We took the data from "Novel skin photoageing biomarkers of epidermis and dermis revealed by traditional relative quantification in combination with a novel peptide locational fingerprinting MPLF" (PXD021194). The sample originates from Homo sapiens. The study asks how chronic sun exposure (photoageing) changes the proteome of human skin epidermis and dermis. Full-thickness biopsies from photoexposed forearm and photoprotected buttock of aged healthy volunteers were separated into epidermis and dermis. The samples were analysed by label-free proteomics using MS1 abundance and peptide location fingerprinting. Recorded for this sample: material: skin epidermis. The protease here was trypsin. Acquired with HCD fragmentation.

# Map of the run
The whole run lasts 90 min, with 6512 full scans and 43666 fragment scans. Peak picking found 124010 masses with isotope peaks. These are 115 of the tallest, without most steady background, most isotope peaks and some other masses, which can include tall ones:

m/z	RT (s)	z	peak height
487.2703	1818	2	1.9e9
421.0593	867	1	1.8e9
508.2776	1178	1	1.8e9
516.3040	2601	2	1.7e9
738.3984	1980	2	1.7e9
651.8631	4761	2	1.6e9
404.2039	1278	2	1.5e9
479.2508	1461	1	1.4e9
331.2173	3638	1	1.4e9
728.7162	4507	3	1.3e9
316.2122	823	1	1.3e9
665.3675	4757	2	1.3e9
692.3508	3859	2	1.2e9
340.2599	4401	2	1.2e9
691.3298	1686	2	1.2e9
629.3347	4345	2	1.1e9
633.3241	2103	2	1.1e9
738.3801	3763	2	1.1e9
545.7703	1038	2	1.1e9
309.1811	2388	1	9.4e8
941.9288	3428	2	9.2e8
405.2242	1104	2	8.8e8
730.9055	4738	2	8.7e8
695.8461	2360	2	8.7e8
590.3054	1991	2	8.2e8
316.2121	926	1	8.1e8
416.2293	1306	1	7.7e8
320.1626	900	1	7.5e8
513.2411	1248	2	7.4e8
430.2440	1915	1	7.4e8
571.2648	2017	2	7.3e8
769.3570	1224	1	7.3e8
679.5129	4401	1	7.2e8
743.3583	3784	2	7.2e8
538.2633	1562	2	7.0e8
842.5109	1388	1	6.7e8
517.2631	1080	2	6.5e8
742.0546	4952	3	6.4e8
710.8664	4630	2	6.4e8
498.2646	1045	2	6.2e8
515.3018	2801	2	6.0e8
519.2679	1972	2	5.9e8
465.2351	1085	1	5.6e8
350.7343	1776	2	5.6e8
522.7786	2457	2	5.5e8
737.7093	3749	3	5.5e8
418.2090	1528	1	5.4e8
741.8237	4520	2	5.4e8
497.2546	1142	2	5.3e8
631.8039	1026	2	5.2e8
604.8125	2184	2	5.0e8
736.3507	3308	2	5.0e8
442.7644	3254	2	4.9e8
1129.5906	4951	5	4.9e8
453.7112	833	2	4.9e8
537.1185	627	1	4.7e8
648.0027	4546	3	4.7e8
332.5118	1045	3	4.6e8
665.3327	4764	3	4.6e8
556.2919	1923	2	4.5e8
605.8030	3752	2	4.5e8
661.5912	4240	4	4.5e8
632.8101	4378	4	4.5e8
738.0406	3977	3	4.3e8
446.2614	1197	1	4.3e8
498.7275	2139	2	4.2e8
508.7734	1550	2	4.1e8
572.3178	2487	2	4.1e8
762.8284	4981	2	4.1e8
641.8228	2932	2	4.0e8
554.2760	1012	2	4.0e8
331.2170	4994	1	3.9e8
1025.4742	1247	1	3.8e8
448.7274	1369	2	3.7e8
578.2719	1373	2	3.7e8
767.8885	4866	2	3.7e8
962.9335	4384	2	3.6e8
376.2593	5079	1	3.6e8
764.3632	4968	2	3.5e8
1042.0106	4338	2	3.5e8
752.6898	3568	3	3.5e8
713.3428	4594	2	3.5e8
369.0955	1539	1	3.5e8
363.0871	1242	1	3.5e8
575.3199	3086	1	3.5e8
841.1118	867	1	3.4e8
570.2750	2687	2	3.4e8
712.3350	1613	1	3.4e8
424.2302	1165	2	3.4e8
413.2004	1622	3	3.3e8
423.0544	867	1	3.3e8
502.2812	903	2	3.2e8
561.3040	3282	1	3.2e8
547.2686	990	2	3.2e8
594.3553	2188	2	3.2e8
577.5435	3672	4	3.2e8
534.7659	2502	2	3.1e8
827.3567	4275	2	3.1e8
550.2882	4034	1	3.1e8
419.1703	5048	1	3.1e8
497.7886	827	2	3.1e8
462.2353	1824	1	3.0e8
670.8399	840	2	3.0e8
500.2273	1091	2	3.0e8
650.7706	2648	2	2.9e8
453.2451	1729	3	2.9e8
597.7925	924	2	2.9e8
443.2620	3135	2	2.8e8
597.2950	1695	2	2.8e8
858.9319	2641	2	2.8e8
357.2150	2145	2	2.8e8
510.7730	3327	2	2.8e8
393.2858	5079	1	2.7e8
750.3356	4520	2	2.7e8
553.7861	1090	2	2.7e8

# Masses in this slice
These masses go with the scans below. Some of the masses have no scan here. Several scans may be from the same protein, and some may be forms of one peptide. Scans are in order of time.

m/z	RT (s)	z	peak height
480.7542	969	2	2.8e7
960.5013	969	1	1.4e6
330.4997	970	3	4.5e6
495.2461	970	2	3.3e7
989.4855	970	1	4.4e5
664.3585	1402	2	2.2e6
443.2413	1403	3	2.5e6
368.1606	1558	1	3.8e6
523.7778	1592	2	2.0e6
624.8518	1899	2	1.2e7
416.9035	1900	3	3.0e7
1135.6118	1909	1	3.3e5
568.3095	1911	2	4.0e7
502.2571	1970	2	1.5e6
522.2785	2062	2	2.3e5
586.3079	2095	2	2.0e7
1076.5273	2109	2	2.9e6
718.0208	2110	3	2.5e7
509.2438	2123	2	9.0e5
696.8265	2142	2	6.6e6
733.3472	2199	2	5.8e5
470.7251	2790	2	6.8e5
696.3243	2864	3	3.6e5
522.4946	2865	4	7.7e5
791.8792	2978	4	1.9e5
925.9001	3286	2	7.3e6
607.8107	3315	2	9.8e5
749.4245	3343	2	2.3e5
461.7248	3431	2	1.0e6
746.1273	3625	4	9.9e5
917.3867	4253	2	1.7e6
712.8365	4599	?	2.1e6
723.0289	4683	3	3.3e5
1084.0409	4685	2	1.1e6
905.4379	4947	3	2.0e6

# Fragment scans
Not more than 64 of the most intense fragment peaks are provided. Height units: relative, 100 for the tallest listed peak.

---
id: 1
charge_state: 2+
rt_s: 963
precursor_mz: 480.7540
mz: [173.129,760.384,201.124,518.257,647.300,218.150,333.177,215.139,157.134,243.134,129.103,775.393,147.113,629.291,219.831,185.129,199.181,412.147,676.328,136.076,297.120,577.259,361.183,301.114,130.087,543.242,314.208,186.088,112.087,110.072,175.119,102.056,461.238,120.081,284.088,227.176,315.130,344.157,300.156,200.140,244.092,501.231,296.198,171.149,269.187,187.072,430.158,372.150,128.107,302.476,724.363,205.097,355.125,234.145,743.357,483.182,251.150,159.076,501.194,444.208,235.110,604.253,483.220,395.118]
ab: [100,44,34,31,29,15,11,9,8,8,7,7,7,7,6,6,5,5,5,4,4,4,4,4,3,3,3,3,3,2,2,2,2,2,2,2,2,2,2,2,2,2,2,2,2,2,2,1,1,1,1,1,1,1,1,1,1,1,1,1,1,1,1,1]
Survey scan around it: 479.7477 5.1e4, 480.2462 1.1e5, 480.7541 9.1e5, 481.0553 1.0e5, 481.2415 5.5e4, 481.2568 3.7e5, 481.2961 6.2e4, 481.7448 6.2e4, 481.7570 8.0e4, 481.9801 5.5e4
Peaks accounted for:
y1 +K	147.113
y2 +A	218.150
y3 +D	333.177
y4 +Q	461.238
y5 +G	518.257
y6 +E	647.300
y7 +L	760.384
b2 +SL	201.124
b3 +L	314.208
b7	743.357
y1-H2O	129.103
y1-NH3	130.087
y2-H2O	200.140
y4-NH3	444.208
y5-NH3	501.231
y6-H2O	629.291
b3-H2O	296.198
a2	173.129
internal EG-CO	159.076
internal GQ	186.088
internal EG	187.072
internal LL-CO	199.181
internal LE-CO	215.139
internal LL	227.176
internal LE	243.134
internal QD	244.092
internal EGQ-H2O	297.120
internal LEG	300.156
internal GQD	301.114
internal EGQ	315.130
internal GQDA	372.150
internal EGQD	430.158
imm. E	102.056
Top candidate: SLLEGQDAK
How sure: 0.99

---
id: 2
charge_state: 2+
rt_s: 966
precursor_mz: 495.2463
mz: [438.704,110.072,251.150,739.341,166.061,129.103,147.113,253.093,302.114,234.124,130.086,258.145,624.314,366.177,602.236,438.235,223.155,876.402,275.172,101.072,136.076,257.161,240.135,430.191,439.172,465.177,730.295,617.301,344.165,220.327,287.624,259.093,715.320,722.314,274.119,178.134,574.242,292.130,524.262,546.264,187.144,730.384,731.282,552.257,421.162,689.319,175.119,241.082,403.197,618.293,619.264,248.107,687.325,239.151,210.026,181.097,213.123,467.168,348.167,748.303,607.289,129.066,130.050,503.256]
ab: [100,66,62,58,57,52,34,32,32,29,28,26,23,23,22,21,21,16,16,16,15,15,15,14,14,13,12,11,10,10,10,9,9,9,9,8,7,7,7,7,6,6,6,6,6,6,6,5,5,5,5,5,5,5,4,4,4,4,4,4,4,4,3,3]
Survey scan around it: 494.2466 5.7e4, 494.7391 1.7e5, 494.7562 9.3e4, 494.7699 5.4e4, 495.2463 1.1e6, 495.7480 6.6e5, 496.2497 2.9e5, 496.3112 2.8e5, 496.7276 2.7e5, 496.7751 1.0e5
Peaks accounted for:
y1 +K	147.113
y2 +Q	275.172
y3 +Y	438.235
y4 +W	624.314
y5 +D	739.341
y6 +H	876.402
y6²⁺	438.704
b2 +IH	251.150
b3 +D	366.177
b4 +W	552.257
b5 +Y	715.320
y1-H2O	129.103
y1-NH3	130.086
y2-H2O	257.161
y2-NH3	258.145
y4-NH3	607.289
y5-NH3	722.314
y6-NH3²⁺	430.191
b3-H2O	348.167
a2	223.155
a4	524.262
a5	687.325
internal HD	253.093
internal DW-CO	274.119
internal YQ	292.130
internal DW	302.114
internal HDW	439.172
internal DWY	465.177
internal HDWY	602.236
imm. Q	101.072
imm. H	110.072
imm. Y	136.076
Top candidate: IHDWYQK
How sure: 0.99

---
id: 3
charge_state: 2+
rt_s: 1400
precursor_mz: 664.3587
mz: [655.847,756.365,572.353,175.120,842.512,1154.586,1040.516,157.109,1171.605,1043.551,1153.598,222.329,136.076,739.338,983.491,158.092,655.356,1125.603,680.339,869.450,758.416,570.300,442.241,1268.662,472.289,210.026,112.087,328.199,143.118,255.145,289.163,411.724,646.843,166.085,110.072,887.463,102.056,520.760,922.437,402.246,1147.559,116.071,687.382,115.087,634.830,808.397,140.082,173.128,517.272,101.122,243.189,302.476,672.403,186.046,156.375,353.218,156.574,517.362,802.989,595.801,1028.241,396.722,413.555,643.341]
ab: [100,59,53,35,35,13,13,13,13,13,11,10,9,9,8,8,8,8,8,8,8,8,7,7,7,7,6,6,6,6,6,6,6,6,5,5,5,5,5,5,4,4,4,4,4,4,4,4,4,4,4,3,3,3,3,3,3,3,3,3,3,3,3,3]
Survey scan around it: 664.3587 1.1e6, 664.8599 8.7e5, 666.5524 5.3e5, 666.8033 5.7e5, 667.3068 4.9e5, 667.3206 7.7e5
Peaks accounted for:
y1 +R	175.120
y5	572.353
y6 +D	687.382
y7 +A	758.416
y8 +E	887.463
y10 +GV	1043.551
y11 +Q	1171.605
b5	570.300
b7 +AD	756.365
b8 +I	869.450
b9 +N	983.491
b10 +G	1040.516
b10²⁺	520.760
b11 +L	1153.598
y1-H2O	157.109
y1-NH3	158.092
y3-NH3	328.199
y4-NH3	442.241
y11-NH3	1154.586
b7-NH3	739.338
a11	1125.603
prec-H2O²⁺	655.356
prec-NH3²⁺	655.847
imm. E	102.056
imm. R-NH3	112.087
Top candidate: RQGVEADINGLR
How sure: 0.99

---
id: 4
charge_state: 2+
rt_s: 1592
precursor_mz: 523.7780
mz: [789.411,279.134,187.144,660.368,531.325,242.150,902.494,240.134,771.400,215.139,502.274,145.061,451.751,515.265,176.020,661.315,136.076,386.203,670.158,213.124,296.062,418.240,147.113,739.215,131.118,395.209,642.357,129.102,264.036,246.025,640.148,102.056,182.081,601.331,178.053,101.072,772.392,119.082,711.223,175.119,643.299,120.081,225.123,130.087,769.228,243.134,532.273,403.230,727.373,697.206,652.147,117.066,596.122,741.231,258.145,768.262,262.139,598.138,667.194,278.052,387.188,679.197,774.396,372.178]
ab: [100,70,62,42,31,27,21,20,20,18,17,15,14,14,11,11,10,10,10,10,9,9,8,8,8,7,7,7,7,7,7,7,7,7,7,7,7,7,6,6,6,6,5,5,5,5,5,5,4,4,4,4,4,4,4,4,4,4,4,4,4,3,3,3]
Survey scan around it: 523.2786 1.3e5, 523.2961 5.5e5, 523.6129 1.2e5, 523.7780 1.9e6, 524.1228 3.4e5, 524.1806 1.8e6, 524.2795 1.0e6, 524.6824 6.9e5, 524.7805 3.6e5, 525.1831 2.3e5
Peaks accounted for:
y1 +K	147.113
y2 +D	262.139
y3 +R	418.240
y4 +L	531.325
y5 +E	660.368
y6 +E	789.411
y6²⁺	395.209
y7 +I	902.494
y7²⁺	451.751
b1 +(+43.01)-T	145.061
b2 +I	258.145
b3 +E	387.188
y1-H2O	129.102
y1-NH3	130.087
y5-H2O	642.357
y6-H2O	771.400
y6-H2O²⁺	386.203
b2-H2O	240.134
a1	117.066
prec-NH3²⁺	515.265
internal IE-CO	215.139
internal IE-H2O	225.123
internal IE	243.134
internal IEE	372.178
imm. E	102.056
Top candidate: (+43.01)-TIEELRDK
How sure: 0.90

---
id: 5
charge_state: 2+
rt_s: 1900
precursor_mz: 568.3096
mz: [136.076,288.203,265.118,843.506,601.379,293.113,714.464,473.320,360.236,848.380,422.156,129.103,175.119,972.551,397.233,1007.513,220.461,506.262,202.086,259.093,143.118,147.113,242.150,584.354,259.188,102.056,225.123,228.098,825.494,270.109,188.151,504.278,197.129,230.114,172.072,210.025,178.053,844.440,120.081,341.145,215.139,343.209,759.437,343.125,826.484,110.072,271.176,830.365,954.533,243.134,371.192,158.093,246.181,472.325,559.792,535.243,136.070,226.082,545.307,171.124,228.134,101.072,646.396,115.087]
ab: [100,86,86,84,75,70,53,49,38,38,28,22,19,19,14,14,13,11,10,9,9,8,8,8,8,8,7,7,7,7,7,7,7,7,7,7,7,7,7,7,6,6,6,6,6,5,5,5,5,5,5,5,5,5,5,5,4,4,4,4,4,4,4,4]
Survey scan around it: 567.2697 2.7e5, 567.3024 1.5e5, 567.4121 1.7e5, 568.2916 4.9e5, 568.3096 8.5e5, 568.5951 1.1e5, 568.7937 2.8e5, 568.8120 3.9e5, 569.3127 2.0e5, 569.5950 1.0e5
Peaks accounted for:
y1 +R	175.119
y2 +L	288.203
y4 +LA	472.325
y5 +E	601.379
y7 +EN	844.440
y8 +Y	1007.513
b4	535.243
y1-NH3	158.093
y2-NH3	271.176
prec-NH3²⁺	559.792
imm. E	102.056
imm. Y	136.076
Top candidate: KYENELALR
How sure: 0.99

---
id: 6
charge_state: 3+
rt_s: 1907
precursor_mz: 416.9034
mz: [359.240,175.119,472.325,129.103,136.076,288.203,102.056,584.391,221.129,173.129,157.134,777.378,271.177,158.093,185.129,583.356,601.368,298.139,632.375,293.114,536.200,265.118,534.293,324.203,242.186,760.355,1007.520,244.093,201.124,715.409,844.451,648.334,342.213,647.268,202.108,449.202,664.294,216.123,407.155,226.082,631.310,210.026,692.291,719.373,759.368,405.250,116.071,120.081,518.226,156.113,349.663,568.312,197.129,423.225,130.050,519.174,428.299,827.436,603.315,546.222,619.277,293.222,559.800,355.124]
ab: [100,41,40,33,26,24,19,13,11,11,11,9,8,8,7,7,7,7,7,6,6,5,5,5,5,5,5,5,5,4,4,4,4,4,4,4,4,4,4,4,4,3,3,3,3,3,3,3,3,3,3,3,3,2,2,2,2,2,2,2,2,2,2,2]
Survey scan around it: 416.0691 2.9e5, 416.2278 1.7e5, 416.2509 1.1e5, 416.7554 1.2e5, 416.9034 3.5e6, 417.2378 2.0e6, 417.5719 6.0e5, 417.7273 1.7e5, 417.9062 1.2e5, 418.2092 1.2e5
Compared with scan 5, the neutral mass is about 113.08 Da heavier. The peaks in common include scan 5's y1, y2, y4, y5, y7 and y8. Moved by the same mass: that scan's b4 to 648.334 (b5 here).
Peaks accounted for:
y1 +R	175.119
y2 +L	288.203
y3 +A	359.240
y4 +L	472.325
y5 +E	601.368
y6 +N	715.409
y7 +E	844.451
y8 +Y	1007.520
y9²⁺ +K	568.312
b2 +LK	242.186
b3 +Y	405.250
b4 +E	534.293
b5 +N	648.334
b6 +E	777.378
y1-NH3	158.093
y2-NH3	271.177
y3-NH3	342.213
y5-H2O	583.356
y9-NH3²⁺	559.800
b5-NH3	631.310
b6-H2O	759.368
b6-NH3	760.355
internal LA-CO	157.134
internal LA	185.129
internal EN-H2O	226.082
internal EN	244.093
internal YE-CO	265.118
internal YE	293.114
internal YEN	407.155
internal YENE	536.200
imm. E	102.056
imm. Y	136.076
Top candidate: LKYENELALR
How sure: 0.99

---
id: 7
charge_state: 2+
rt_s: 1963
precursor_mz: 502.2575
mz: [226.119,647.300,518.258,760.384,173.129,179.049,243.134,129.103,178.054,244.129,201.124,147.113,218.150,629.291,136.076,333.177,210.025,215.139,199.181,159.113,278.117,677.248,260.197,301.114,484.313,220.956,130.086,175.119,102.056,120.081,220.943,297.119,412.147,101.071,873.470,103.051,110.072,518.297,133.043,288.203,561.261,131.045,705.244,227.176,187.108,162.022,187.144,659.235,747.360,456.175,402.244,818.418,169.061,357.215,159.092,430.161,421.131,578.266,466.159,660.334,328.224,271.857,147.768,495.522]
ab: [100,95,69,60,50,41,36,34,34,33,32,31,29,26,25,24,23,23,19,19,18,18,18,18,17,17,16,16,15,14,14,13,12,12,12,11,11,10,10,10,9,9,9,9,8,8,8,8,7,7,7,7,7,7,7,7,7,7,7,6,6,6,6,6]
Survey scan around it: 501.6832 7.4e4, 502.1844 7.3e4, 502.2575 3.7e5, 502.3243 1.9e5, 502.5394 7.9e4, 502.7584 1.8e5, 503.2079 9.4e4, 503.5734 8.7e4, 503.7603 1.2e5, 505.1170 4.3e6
Relative to scan 1, the neutral mass is about 43.01 Da heavier. Recurring here: scan 1's y1, y2, y3, y5, y6 and y7. Moved by the same mass: scan 1's b2 to 244.129, b3 to 357.215.
Peaks accounted for:
y1 +K	147.113
y2 +A	218.150
y3 +D	333.177
y5 +GQ	518.258
y6 +E	647.300
y7 +L	760.384
y8 +L	873.470
b1 +(+43.01)-S	131.045
b2 +L	244.129
b3 +L	357.215
y1-H2O	129.103
y1-NH3	130.086
y2-NH3	201.124
y6-H2O	629.291
b2-H2O	226.119
a1	103.051
internal LL-CO	199.181
internal LE-CO	215.139
internal LL	227.176
internal LE	243.134
internal GQD	301.114
imm. Q	101.071
imm. E	102.056
Top candidate: (+43.01)-SLLEGQDAK
How sure: 0.90

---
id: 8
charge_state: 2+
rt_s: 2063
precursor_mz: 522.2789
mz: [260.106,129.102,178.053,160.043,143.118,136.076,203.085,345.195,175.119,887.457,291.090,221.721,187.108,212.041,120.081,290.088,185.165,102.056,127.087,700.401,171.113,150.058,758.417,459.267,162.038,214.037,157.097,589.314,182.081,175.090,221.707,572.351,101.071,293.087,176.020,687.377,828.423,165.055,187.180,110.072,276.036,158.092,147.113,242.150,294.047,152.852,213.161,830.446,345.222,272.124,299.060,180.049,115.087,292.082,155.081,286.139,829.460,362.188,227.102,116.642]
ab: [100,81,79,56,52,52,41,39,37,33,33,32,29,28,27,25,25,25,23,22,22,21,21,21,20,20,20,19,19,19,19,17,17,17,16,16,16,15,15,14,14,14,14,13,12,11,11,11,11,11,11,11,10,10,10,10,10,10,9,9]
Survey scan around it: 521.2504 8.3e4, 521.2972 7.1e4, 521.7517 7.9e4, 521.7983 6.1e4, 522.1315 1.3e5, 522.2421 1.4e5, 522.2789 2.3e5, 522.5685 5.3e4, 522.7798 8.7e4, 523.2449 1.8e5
Compared with scan 3, this peptide measures about 284.16 Da lighter. Recurring here: scan 3's y1, y5, y6, y7 and y8. Shifted by that mass: scan 3's b5 to 286.139 (b3 here).
Peaks accounted for:
y1 +R	175.119
y3 +GL	345.222
y4 +N	459.267
y5 +I	572.351
y6 +D	687.377
y7 +A	758.417
y8 +E	887.457
b2 +GV	157.097
b3 +E	286.139
y1-NH3	158.092
a2	129.102
imm. E	102.056
Top candidate: GVEADINGLR
How sure: 0.99

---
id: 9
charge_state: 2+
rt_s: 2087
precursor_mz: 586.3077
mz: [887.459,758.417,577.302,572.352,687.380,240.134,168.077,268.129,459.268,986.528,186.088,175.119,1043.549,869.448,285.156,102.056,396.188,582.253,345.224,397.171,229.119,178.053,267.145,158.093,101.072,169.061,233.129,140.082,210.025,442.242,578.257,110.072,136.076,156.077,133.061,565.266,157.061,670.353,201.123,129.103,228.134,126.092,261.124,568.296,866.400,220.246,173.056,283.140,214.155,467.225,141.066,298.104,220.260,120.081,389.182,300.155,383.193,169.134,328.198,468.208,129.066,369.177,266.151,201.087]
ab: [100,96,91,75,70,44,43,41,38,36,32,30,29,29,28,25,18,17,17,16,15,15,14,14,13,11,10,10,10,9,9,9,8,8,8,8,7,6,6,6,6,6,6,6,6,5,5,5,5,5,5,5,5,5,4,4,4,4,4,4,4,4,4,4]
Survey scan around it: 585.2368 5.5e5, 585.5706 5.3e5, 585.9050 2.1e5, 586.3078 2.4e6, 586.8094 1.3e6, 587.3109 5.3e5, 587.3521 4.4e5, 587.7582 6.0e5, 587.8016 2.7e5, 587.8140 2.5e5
Relative to scan 8, the neutral mass is about 128.06 Da heavier. Recurring here: scan 8's y1, y3, y4, y5, y6, y7 and y8. Moved by the same mass: scan 8's b2 to 285.156 (b3 here).
Peaks accounted for:
y1 +R	175.119
y3 +GL	345.224
y4 +N	459.268
y5 +I	572.352
y6 +D	687.380
y7 +A	758.417
y8 +E	887.459
y9 +V	986.528
y10 +G	1043.549
b2 +QG	186.088
b3 +V	285.156
y3-NH3	328.198
y4-NH3	442.242
y6-NH3	670.353
y8-H2O	869.448
b2-H2O	168.077
b2-NH3	169.061
b3-H2O	267.145
b3-NH3	268.129
b4-H2O	396.188
b4-NH3	397.171
b5-H2O	467.225
b5-NH3	468.208
b6-H2O	582.253
b9-H2O	866.400
a1	101.072
a2	158.093
prec-H2O²⁺	577.302
internal EA	201.087
internal VE-CO	201.123
internal IN	228.134
internal VE	229.119
internal VEA	300.155
imm. E	102.056
Top candidate: QGVEADINGLR
How sure: 0.99

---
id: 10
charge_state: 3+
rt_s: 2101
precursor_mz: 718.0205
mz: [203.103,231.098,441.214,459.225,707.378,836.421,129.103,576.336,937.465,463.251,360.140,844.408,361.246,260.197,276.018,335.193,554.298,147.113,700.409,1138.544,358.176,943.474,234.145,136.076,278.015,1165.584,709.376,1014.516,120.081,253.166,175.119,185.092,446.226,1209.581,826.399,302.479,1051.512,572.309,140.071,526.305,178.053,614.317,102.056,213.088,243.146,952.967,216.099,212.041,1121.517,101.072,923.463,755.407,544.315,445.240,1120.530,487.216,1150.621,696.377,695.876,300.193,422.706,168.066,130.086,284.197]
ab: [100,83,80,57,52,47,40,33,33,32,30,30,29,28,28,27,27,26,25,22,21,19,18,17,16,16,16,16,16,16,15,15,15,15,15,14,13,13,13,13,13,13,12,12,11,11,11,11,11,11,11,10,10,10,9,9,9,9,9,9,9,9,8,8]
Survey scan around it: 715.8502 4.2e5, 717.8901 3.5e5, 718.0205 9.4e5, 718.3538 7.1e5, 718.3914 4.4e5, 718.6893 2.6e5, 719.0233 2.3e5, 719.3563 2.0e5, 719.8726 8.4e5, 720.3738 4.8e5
Peaks accounted for:
y1 +K	147.113
y2 +S	234.145
y3 +T	335.193
y4 +Q	463.251
y5 +I	576.336
y6 +M	707.378
y7 +E	836.421
y8 +T	937.465
y9 +N	1051.512
y10 +S	1138.544
y11 +A	1209.581
b2 +TE	231.098
b3 +E	360.140
b7	844.408
b7²⁺	422.706
b8 +V	943.474
b9 +A	1014.516
y1-H2O	129.103
y1-NH3	130.086
y4-H2O	445.240
y4-NH3	446.226
y10-H2O	1120.530
y10-NH3	1121.517
y17-NH3²⁺	952.967
b2-H2O	213.088
b7-H2O	826.399
a2	203.103
internal NT	216.099
internal NK	243.146
imm. Q	101.072
imm. E	102.056
Top candidate: TEELNKEVASNTEMIQTSK
How sure: 0.99

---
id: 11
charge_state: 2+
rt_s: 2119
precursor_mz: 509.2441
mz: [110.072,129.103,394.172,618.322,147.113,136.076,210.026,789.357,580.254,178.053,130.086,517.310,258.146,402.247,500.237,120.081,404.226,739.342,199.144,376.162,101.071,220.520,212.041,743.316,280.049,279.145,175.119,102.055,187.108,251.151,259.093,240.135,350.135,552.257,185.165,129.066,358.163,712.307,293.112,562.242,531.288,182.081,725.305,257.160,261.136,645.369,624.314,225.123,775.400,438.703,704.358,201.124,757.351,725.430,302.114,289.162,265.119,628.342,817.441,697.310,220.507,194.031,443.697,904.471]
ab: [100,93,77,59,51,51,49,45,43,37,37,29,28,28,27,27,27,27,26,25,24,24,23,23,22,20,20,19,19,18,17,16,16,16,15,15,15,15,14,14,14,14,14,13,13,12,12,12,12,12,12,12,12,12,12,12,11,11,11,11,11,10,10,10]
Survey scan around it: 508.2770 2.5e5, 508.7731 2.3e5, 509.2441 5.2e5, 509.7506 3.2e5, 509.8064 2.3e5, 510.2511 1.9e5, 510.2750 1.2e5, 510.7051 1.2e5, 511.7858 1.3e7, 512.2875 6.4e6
Compared with scan 2, this peptide measures about 28.00 Da heavier. Shared peaks include that scan's y1, y4, y5 and y6²⁺. Moved by the same mass: that scan's b2 to 279.145, b3 to 394.172, b4 to 580.254, b5 to 743.316.
Peaks accounted for:
y1 +K	147.113
y4 +WYQ	624.314
y5 +D	739.342
y6²⁺ +H	438.703
b2 +(+27.99)-IH	279.145
b3 +D	394.172
b4 +W	580.254
b5 +Y	743.316
y1-H2O	129.103
y1-NH3	130.086
y2-H2O	257.160
y2-NH3	258.146
b2-H2O	261.136
b3-H2O	376.162
b4-H2O	562.242
b5-H2O	725.305
a2	251.151
a4	552.257
prec-H2O²⁺	500.237
imm. Q	101.071
imm. H	110.072
imm. Y	136.076
Top candidate: (+27.99)-IHDWYQK
How sure: 0.85
Other contenders: something else - 0.15

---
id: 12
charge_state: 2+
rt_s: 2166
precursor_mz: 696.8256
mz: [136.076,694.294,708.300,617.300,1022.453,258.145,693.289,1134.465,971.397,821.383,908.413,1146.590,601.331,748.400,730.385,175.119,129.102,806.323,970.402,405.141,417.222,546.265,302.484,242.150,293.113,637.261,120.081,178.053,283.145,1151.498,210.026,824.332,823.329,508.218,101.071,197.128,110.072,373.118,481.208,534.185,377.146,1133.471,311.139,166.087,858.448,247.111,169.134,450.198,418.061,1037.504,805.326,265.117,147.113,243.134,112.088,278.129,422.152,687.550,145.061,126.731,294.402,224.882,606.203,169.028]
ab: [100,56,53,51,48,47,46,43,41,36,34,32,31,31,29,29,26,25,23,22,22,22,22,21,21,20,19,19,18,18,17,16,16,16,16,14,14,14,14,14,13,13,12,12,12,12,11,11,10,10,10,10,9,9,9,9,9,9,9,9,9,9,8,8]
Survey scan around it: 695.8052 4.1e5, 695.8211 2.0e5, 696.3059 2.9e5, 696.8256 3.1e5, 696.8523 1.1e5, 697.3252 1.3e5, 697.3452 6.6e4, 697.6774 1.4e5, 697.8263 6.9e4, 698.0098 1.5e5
Peaks accounted for:
y1 +R	175.119
y2 +C	278.129
y4 +TE	508.218
y5 +E	637.261
y6 +A	708.300
y7 +L	821.383
y8 +S	908.413
y9 +N	1022.453
y10 +E	1151.498
b3 +AGL	242.150
y10-NH3	1134.465
a2	101.071
imm. R-NH3	112.088
Top candidate: AGLENSLAETECR
How sure: 0.99

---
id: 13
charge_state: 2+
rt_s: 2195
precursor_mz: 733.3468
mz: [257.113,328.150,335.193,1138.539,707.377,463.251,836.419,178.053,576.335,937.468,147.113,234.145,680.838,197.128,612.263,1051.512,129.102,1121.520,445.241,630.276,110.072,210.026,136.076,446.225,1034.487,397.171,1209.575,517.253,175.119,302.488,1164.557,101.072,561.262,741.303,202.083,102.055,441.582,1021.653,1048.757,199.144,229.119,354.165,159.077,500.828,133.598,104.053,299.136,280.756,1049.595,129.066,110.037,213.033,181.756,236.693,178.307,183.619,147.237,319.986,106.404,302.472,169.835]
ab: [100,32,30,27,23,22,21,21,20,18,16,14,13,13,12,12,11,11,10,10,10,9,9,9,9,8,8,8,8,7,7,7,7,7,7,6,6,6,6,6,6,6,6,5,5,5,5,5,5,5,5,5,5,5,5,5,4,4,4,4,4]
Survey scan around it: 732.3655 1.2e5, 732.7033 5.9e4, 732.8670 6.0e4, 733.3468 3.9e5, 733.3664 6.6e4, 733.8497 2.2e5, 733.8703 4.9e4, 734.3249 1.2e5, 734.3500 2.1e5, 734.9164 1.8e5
Compared with scan 10, this peptide measures about 686.36 Da lighter. The peaks in common include that scan's y4, y5, y6, y7, y8, y9, y10 and y11. Shifted by that mass: that scan's b8 to 257.113 (b2 here), b9 to 328.150 (b3 here).
Peaks accounted for:
y1 +K	147.113
y2 +S	234.145
y3 +T	335.193
y4 +Q	463.251
y5 +I	576.335
y6 +M	707.377
y7 +E	836.419
y8 +T	937.468
y9 +N	1051.512
y10 +S	1138.539
y11 +A	1209.575
b2 +(+27.99)-EV	257.113
b3 +A	328.150
b6 +SNT	630.276
y1-H2O	129.102
y4-H2O	445.241
y4-NH3	446.225
y9-NH3	1034.487
y9-H2O²⁺	517.253
y10-NH3	1121.520
y10-NH3²⁺	561.262
b4-H2O	397.171
b6-H2O	612.263
b7-H2O	741.303
a2	229.119
internal AS	159.077
internal SN	202.083
imm. Q	101.072
imm. E	102.055
imm. M	104.053
Top candidate: (+27.99)-EVASNTEMIQTSK
How sure: 0.90

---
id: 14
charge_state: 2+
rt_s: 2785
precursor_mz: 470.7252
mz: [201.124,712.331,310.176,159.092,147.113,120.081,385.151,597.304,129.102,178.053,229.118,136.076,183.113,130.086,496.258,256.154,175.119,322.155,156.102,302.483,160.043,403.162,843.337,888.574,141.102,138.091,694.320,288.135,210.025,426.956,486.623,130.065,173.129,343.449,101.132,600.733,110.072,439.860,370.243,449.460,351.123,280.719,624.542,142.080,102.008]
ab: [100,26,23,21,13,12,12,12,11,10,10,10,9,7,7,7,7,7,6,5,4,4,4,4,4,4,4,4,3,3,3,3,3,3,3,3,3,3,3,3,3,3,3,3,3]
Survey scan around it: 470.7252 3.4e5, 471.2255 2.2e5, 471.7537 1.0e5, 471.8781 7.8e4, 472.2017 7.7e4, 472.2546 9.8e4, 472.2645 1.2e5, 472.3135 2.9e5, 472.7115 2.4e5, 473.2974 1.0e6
Peaks accounted for:
y1 +K	147.113
y2 +Y	310.176
y3 +W	496.258
y4 +T	597.304
y5 +D	712.331
b2 +DL	229.118
y1-H2O	129.102
y1-NH3	130.086
y5-H2O	694.320
a2	201.124
internal TW	288.135
internal DTW-H2O	385.151
internal DTW	403.162
imm. Y	136.076
imm. W	159.092
Top candidate: DLDTWYK
How sure: 0.98

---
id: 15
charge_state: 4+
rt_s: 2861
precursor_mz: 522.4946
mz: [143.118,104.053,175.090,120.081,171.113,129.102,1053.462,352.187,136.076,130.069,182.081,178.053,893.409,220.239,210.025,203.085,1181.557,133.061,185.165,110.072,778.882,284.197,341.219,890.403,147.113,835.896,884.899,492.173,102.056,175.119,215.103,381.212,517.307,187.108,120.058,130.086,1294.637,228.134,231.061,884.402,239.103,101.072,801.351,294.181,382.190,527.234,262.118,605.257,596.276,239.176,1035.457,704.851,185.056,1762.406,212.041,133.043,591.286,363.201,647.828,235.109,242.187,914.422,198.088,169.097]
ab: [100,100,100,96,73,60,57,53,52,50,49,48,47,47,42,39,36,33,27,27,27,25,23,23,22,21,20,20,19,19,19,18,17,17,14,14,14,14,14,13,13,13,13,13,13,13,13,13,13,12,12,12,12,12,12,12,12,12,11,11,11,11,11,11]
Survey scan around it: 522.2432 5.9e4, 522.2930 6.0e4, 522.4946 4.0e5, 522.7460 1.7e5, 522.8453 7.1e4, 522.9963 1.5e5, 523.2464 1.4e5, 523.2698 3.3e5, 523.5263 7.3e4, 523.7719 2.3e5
Peaks accounted for:
y1 +K	147.113
y2 +F	294.181
y3 +S	381.212
y7	890.403
y8 +Y	1053.462
y8²⁺	527.234
y9 +K	1181.557
y9²⁺	591.286
y10 +L	1294.637
y10²⁺	647.828
y11²⁺ +N	704.851
y13²⁺ +DF	835.896
y14²⁺ +D	893.409
b2 +MA	203.085
y1-H2O	129.102
y1-NH3	130.086
y3-H2O	363.201
y8-H2O	1035.457
y14-H2O²⁺	884.402
y14-NH3²⁺	884.899
a2	175.090
internal AV-CO	143.118
internal AV	171.113
internal VD-CO	187.108
internal VD	215.103
internal NL	228.134
internal DD	231.061
internal SF	235.109
internal LK	242.187
internal FN	262.118
internal DDFN	492.173
imm. E	102.056
imm. M	104.053
imm. H	110.072
imm. F	120.081
imm. Y	136.076
Top candidate: MAVDDFNLKYENEHSFK
How sure: 0.99

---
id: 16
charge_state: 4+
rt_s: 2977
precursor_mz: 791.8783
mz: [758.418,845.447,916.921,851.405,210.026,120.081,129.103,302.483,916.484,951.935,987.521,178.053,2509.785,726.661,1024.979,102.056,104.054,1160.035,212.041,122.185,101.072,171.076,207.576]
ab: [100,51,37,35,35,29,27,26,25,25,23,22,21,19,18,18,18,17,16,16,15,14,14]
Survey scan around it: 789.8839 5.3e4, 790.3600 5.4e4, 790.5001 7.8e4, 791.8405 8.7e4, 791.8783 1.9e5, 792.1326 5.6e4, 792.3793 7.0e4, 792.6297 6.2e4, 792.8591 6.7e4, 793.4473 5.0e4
Peaks accounted for:
y7	758.418
y8 +S	845.447
y9 +A	916.484
y10 +A	987.521
b14²⁺	851.405
b15²⁺ +M	916.921
b20²⁺	1160.035
b16-NH3²⁺	951.935
imm. Q	101.072
imm. E	102.056
imm. M	104.054
Top candidate: HRDLDTWYKEQSAAMSQEAASPATVQSR selected as M+1
How sure: 0.60
Other contenders: something else - 0.40

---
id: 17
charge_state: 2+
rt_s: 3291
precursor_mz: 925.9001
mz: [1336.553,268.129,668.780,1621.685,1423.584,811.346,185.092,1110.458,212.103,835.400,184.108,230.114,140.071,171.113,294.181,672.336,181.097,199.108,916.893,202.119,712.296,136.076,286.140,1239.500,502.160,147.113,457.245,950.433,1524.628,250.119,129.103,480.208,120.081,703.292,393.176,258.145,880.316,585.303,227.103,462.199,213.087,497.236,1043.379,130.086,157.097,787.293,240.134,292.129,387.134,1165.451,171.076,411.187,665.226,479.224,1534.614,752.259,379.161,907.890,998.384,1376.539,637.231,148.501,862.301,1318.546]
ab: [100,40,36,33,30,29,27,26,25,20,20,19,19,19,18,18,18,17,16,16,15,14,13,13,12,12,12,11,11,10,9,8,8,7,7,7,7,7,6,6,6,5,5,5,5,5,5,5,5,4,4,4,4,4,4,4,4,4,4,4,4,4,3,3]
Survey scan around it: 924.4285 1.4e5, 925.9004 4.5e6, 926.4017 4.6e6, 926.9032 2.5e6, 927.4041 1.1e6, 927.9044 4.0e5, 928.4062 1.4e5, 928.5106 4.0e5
Peaks accounted for:
y1 +K	147.113
y2 +F	294.181
y3 +Y	457.245
y4 +Q	585.303
y5 +S	672.336
y6 +Y	835.400
y7 +D	950.433
y8 +C(+57.02)	1110.458
y9 +E	1239.500
y10 +P	1336.553
y10²⁺	668.780
y11 +S	1423.584
y11²⁺	712.296
y12 +T	1524.628
y13 +P	1621.685
y13²⁺	811.346
b2 +QT	230.114
y1-H2O	129.103
y1-NH3	130.086
y10-H2O	1318.546
y11-H2O²⁺	703.292
b2-H2O	212.103
b2-NH3	213.087
b4-NH3	411.187
b5-H2O	497.236
b9-H2O	998.384
b12-H2O	1376.539
a2	202.119
prec-H2O²⁺	916.893
internal SP-CO	157.097
internal TP-CO	171.113
internal TP-H2O	181.097
internal SP	185.092
internal TP	199.108
internal PE	227.103
internal PTS-H2O	268.129
internal PTS	286.140
internal QY	292.129
internal YSQ	379.161
internal PEC(+57.02)	387.134
internal PEC(+57.02)D	502.160
internal PEC(+57.02)DY	665.226
internal PEC(+57.02)DYS	752.259
imm. F	120.081
imm. Y	136.076
Top candidate: QTPTSPEC(+57.02)DYSQYFK
How sure: 0.99

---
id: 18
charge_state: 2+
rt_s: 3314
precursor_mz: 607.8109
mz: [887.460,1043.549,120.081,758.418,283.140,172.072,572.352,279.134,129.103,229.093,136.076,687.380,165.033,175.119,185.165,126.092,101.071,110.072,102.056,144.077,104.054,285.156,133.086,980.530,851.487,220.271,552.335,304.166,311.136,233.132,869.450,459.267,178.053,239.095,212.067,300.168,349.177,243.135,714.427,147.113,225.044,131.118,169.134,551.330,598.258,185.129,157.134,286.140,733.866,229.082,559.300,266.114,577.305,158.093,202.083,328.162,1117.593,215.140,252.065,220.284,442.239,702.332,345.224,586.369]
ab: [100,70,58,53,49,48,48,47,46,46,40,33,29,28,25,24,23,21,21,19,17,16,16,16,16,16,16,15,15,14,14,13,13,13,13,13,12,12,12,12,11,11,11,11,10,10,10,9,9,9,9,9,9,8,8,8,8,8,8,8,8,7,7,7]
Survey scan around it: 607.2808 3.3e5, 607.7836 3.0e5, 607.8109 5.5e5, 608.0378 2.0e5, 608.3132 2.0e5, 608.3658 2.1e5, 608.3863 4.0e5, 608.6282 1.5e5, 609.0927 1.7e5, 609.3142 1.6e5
Compared with scan 9, the neutral mass is about 43.01 Da heavier. Shared peaks include scan 9's y1, y3, y4, y5, y6, y7, y8 and y10. Moved by the same mass: scan 9's b2 to 229.093, b3 to 328.162.
Peaks accounted for:
y1 +R	175.119
y3 +GL	345.224
y4 +N	459.267
y5 +I	572.352
y6 +D	687.380
y7 +A	758.418
y8 +E	887.460
y10 +GV	1043.549
b1 +(+43.01)-Q	172.072
b2 +G	229.093
b3 +V	328.162
y1-NH3	158.093
y4-NH3	442.239
y8-H2O	869.450
b2-NH3	212.067
b3-NH3	311.136
a1	144.077
a3	300.168
internal ING	285.156
internal GVE	286.140
imm. Q	101.071
imm. E	102.056
Top candidate: (+43.01)-QGVEADINGLR
How sure: 0.90

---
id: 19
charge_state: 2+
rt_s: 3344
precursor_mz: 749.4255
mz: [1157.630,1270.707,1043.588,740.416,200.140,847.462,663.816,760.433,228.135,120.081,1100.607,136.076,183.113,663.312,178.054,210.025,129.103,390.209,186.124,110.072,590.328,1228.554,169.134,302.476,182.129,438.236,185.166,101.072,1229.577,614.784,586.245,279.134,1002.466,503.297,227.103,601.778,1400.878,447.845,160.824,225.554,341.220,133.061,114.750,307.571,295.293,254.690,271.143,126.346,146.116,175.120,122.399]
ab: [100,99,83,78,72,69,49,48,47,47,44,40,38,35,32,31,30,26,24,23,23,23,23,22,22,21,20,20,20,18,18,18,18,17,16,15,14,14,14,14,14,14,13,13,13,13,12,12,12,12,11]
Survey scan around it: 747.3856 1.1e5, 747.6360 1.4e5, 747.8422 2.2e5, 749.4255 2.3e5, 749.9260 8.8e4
Peaks accounted for:
y1 +R	175.120
y4 +GTG	390.209
y5 +I	503.297
y6 +S	590.328
y8 +GL	760.433
y9 +S	847.462
y11 +PV	1043.588
y12 +G	1100.607
y13 +G	1157.630
y14 +L	1270.707
b2 +QV	228.135
b3 +L	341.220
b5-NH3	438.236
a1	101.072
a2	200.140
prec-H2O²⁺	740.416
Top candidate: QVLGGPVSGLSIGTGR
How sure: 0.99

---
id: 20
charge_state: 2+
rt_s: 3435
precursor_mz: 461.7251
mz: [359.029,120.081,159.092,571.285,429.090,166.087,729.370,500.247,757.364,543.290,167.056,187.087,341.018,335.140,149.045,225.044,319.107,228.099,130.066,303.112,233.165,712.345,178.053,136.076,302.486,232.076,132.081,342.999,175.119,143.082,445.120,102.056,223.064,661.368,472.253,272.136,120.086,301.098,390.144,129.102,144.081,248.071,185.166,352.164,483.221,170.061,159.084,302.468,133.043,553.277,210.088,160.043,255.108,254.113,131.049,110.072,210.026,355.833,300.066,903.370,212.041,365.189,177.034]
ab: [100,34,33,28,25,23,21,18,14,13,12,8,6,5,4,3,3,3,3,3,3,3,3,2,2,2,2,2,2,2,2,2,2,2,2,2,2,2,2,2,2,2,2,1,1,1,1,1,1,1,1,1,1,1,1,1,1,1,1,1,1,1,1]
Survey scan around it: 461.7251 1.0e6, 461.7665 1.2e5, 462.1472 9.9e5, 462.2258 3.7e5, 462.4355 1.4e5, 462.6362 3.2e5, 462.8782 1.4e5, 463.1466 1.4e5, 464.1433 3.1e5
Peaks accounted for:
y1 +F	166.087
y2 +W	352.164
b2 +RD	272.136
b4 +VE	500.247
b5 +A	571.285
b6 +W	757.364
b2-NH3	255.108
b4-NH3	483.221
b5-H2O	553.277
a4	472.253
a5	543.290
a6	729.370
imm. E	102.056
imm. F	120.081
imm. W	159.092
Top candidate: RDVEAWF
How sure: 0.85
Other contenders: something else - 0.15

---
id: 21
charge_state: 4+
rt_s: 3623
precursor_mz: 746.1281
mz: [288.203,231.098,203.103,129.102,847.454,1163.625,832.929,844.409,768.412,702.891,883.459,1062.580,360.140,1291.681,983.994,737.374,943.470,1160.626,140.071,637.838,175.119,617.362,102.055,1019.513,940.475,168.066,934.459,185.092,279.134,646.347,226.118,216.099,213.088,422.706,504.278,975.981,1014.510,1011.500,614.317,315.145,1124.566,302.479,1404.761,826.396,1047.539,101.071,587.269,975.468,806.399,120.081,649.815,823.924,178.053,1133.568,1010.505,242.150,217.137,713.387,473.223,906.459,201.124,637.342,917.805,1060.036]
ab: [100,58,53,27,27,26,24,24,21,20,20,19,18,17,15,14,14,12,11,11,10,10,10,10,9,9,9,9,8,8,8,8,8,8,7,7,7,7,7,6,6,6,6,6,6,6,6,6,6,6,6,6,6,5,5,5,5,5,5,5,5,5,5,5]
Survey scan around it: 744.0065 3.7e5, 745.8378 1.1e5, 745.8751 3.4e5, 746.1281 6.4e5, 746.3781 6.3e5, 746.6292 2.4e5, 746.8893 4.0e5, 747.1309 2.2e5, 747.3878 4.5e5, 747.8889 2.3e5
Peaks accounted for:
y1 +R	175.119
y2 +L	288.203
y4 +TD	504.278
y5 +I	617.362
y7 +TE	847.454
y9 +SK	1062.580
y10 +T	1163.625
y11 +Q	1291.681
y11²⁺	646.347
y12 +I	1404.761
y12²⁺	702.891
y13²⁺ +M	768.412
y14²⁺ +E	832.929
y15²⁺ +T	883.459
y16²⁺ +N	940.475
y17²⁺ +S	983.994
y18²⁺ +A	1019.513
y20²⁺ +EV	1133.568
b2 +TE	231.098
b3 +E	360.140
b4 +L	473.223
b5 +N	587.269
b7 +KE	844.409
b7²⁺	422.706
b8 +V	943.470
b9 +A	1014.510
y11-H2O²⁺	637.342
y11-NH3²⁺	637.838
y14-H2O²⁺	823.924
y17-NH3²⁺	975.468
y18-H2O²⁺	1010.505
y19-H2O²⁺	1060.036
y20-H2O²⁺	1124.566
b2-H2O	213.088
b12-H2O²⁺	649.815
a2	203.103
internal NT	216.099
internal IQ	242.150
imm. Q	101.071
imm. E	102.055
Top candidate: TEELNKEVASNTEMIQTSKTEITDLR selected as M+1
How sure: 0.99

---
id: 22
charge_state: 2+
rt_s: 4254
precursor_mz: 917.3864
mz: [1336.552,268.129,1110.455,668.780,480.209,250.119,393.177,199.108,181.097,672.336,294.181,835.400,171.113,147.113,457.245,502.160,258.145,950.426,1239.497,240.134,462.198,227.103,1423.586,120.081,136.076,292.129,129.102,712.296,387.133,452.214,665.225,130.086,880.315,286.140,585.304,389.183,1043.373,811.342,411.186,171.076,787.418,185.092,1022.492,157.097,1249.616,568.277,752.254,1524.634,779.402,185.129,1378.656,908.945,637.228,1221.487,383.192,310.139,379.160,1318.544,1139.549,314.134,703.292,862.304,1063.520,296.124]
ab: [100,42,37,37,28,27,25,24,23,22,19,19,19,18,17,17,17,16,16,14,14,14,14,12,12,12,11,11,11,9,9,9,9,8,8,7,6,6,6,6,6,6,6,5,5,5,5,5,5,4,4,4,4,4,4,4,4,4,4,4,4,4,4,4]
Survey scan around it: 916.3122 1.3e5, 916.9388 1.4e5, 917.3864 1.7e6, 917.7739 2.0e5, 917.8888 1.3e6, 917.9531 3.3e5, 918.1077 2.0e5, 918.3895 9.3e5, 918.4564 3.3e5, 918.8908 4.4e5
Against scan 17, this peptide measures about 17.03 Da lighter. Recurring here: that scan's y8, y9, y10, y10²⁺, y11, y11²⁺, y12 and y13²⁺.
Peaks accounted for:
y1 +K	147.113
y2 +F	294.181
y3 +Y	457.245
y4 +Q	585.304
y5 +S	672.336
y6 +Y	835.400
y7 +D	950.426
y8 +C(+57.02)	1110.455
y9 +E	1239.497
y10 +P	1336.552
y10²⁺	668.780
y11 +S	1423.586
y11²⁺	712.296
y12 +T	1524.634
y13²⁺ +P	811.342
b3 +(-17.03)-QTP	310.139
b4 +T	411.186
y1-H2O	129.102
y1-NH3	130.086
y4-NH3	568.277
y9-H2O	1221.487
y10-H2O	1318.544
y11-H2O²⁺	703.292
b3-H2O	292.129
b4-H2O	393.177
b5-H2O	480.209
a2	185.092
a4	383.192
internal TP-CO	171.113
internal TP-H2O	181.097
internal TP	199.108
internal PE	227.103
internal PTS-H2O	268.129
internal PTS	286.140
internal SPE-H2O	296.124
internal SPE	314.134
internal YSQ	379.160
internal PEC(+57.02)	387.133
internal PEC(+57.02)D	502.160
internal PEC(+57.02)DY	665.225
internal PEC(+57.02)DYS	752.254
imm. F	120.081
imm. Y	136.076
Top candidate: (-17.03)-QTPTSPEC(+57.02)DYSQYFK
How sure: 0.99
Likely co-fragmented peptide: QTNLENLDQAFSVAER, 2+, precursor 917.95. Ions: y7 779.402, y9 1022.492, y11 1249.616, y12 1378.656

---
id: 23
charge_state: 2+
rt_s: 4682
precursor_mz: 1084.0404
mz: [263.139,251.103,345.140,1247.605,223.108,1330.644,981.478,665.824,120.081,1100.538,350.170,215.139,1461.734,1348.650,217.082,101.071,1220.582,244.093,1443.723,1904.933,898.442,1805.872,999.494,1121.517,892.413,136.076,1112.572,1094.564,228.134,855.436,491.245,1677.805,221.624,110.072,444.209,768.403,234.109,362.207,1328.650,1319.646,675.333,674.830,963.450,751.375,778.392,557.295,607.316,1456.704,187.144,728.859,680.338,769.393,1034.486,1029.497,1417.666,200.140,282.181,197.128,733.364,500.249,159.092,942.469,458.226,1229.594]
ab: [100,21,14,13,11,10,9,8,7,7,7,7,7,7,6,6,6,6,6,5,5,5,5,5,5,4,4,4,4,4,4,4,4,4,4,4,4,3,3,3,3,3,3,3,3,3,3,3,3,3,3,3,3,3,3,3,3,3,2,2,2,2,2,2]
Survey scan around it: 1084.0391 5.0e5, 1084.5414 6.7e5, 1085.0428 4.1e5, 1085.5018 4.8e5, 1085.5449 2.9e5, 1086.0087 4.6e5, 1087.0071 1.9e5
Peaks accounted for:
y2 +PF	263.139
y3 +V	362.207
b2 +SY	251.103
b3 +V	350.170
b7	768.403
b8 +S	855.436
b9 +S	942.469
b10 +S	1029.497
b11 +A	1100.538
b12 +F	1247.605
b13 +T	1348.650
b13²⁺	674.830
b14 +I	1461.734
b16 +TD	1677.805
b17 +Q	1805.872
b18 +V	1904.933
b12-H2O	1229.594
b13-H2O	1330.644
b13-H2O²⁺	665.824
b14-H2O	1443.723
a2	223.108
internal TI-CO	187.144
internal VP	197.128
internal QV-CO	200.140
internal TI	215.139
internal TD	217.082
internal QV	228.134
internal DQ	244.093
internal PLA	282.181
internal TDQ	345.140
internal TDQV	444.209
internal ITDQ	458.226
imm. Q	101.071
imm. H	110.072
imm. F	120.081
imm. Y	136.076
b13²⁺ isotope	675.333
Top candidate: SYVPLAHSSSAFTITDQVPF
How sure: 0.99

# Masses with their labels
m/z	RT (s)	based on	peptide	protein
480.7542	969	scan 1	SLLEGQDAK	KRT15 (or a close relative)
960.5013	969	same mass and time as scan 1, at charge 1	SLLEGQDAK	KRT15 (or a close relative)
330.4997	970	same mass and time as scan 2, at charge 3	IHDWYQK	KRT15 (or a close relative)
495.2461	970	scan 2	IHDWYQK	KRT15 (or a close relative)
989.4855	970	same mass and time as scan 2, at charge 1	IHDWYQK	KRT15 (or a close relative)
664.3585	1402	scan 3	RQGVEADINGLR	KRT15 (or a close relative)
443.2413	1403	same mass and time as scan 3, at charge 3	RQGVEADINGLR	KRT15 (or a close relative)
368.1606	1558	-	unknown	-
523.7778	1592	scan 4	(+43.01)-TIEELRDK	KRT15 (or a close relative)
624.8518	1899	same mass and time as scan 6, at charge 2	LKYENELALR	KRT15 (or a close relative)
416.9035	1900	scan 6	LKYENELALR	KRT15 (or a close relative)
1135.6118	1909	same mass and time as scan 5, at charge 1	KYENELALR	KRT15 (or a close relative)
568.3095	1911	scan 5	KYENELALR	KRT15 (or a close relative)
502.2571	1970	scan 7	(+43.01)-SLLEGQDAK	KRT15 (or a close relative)
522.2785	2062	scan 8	GVEADINGLR	KRT15 (or a close relative)
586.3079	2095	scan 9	QGVEADINGLR	KRT15 (or a close relative)
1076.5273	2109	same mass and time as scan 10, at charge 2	TEELNKEVASNTEMIQTSK	KRT15 (or a close relative)
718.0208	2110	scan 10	TEELNKEVASNTEMIQTSK	KRT15 (or a close relative)
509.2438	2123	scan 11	(+27.99)-IHDWYQK	KRT15 (or a close relative)
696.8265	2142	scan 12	AGLENSLAETECR	KRT15 (or a close relative)
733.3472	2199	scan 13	(+27.99)-EVASNTEMIQTSK	KRT15 (or a close relative)
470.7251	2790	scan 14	DLDTWYK	KRT23 (or a close relative)
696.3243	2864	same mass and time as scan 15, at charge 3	MAVDDFNLKYENEHSFK	KRT23 (or a close relative)
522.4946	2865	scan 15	MAVDDFNLKYENEHSFK	KRT23 (or a close relative)
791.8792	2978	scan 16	HRDLDTWYKEQSAAMSQEAASPATVQSR selected as M+1 (uncertain)	KRT23 (or a close relative), if the peptide is right
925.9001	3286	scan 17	QTPTSPEC(+57.02)DYSQYFK	KRT15 (or a close relative)
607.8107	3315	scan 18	(+43.01)-QGVEADINGLR	KRT15 (or a close relative)
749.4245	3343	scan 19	QVLGGPVSGLSIGTGR	PMEL
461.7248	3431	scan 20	RDVEAWF	KRT15 (or a close relative)
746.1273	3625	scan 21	TEELNKEVASNTEMIQTSKTEITDLR selected as M+1	KRT15 (or a close relative)
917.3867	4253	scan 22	(-17.03)-QTPTSPEC(+57.02)DYSQYFK	KRT15 (or a close relative)
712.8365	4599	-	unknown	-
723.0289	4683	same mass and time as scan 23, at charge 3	SYVPLAHSSSAFTITDQVPF	PMEL
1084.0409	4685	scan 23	SYVPLAHSSSAFTITDQVPF	PMEL
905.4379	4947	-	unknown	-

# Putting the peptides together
- Scans 1, 2, 3, 4, 5, 6, 7, 8, 9, 10, 11, 12, 13, 17, 18, 20, 21 and 22: 14 peptides of Keratin, type I cytoskeletal 15 (KRT15, P19012). These scans cover residues 137-166, 193-213, 291-297, 301-326, 344-356 and 408-416 of its 456 residues. 8 of the peptides could also come from a close relative.
- Scans 14 and 15: 2 peptides of Keratin, type I cytoskeletal 23 (KRT23, Q9C075). These scans cover residues 152-168 and 258-264 of its 422 residues. Scan 16 may belong here too.
- Scans 19 and 23: 2 peptides of Melanocyte protein PMEL (PMEL, P40967). These scans cover residues 161-176 and 196-215 of its 661 residues.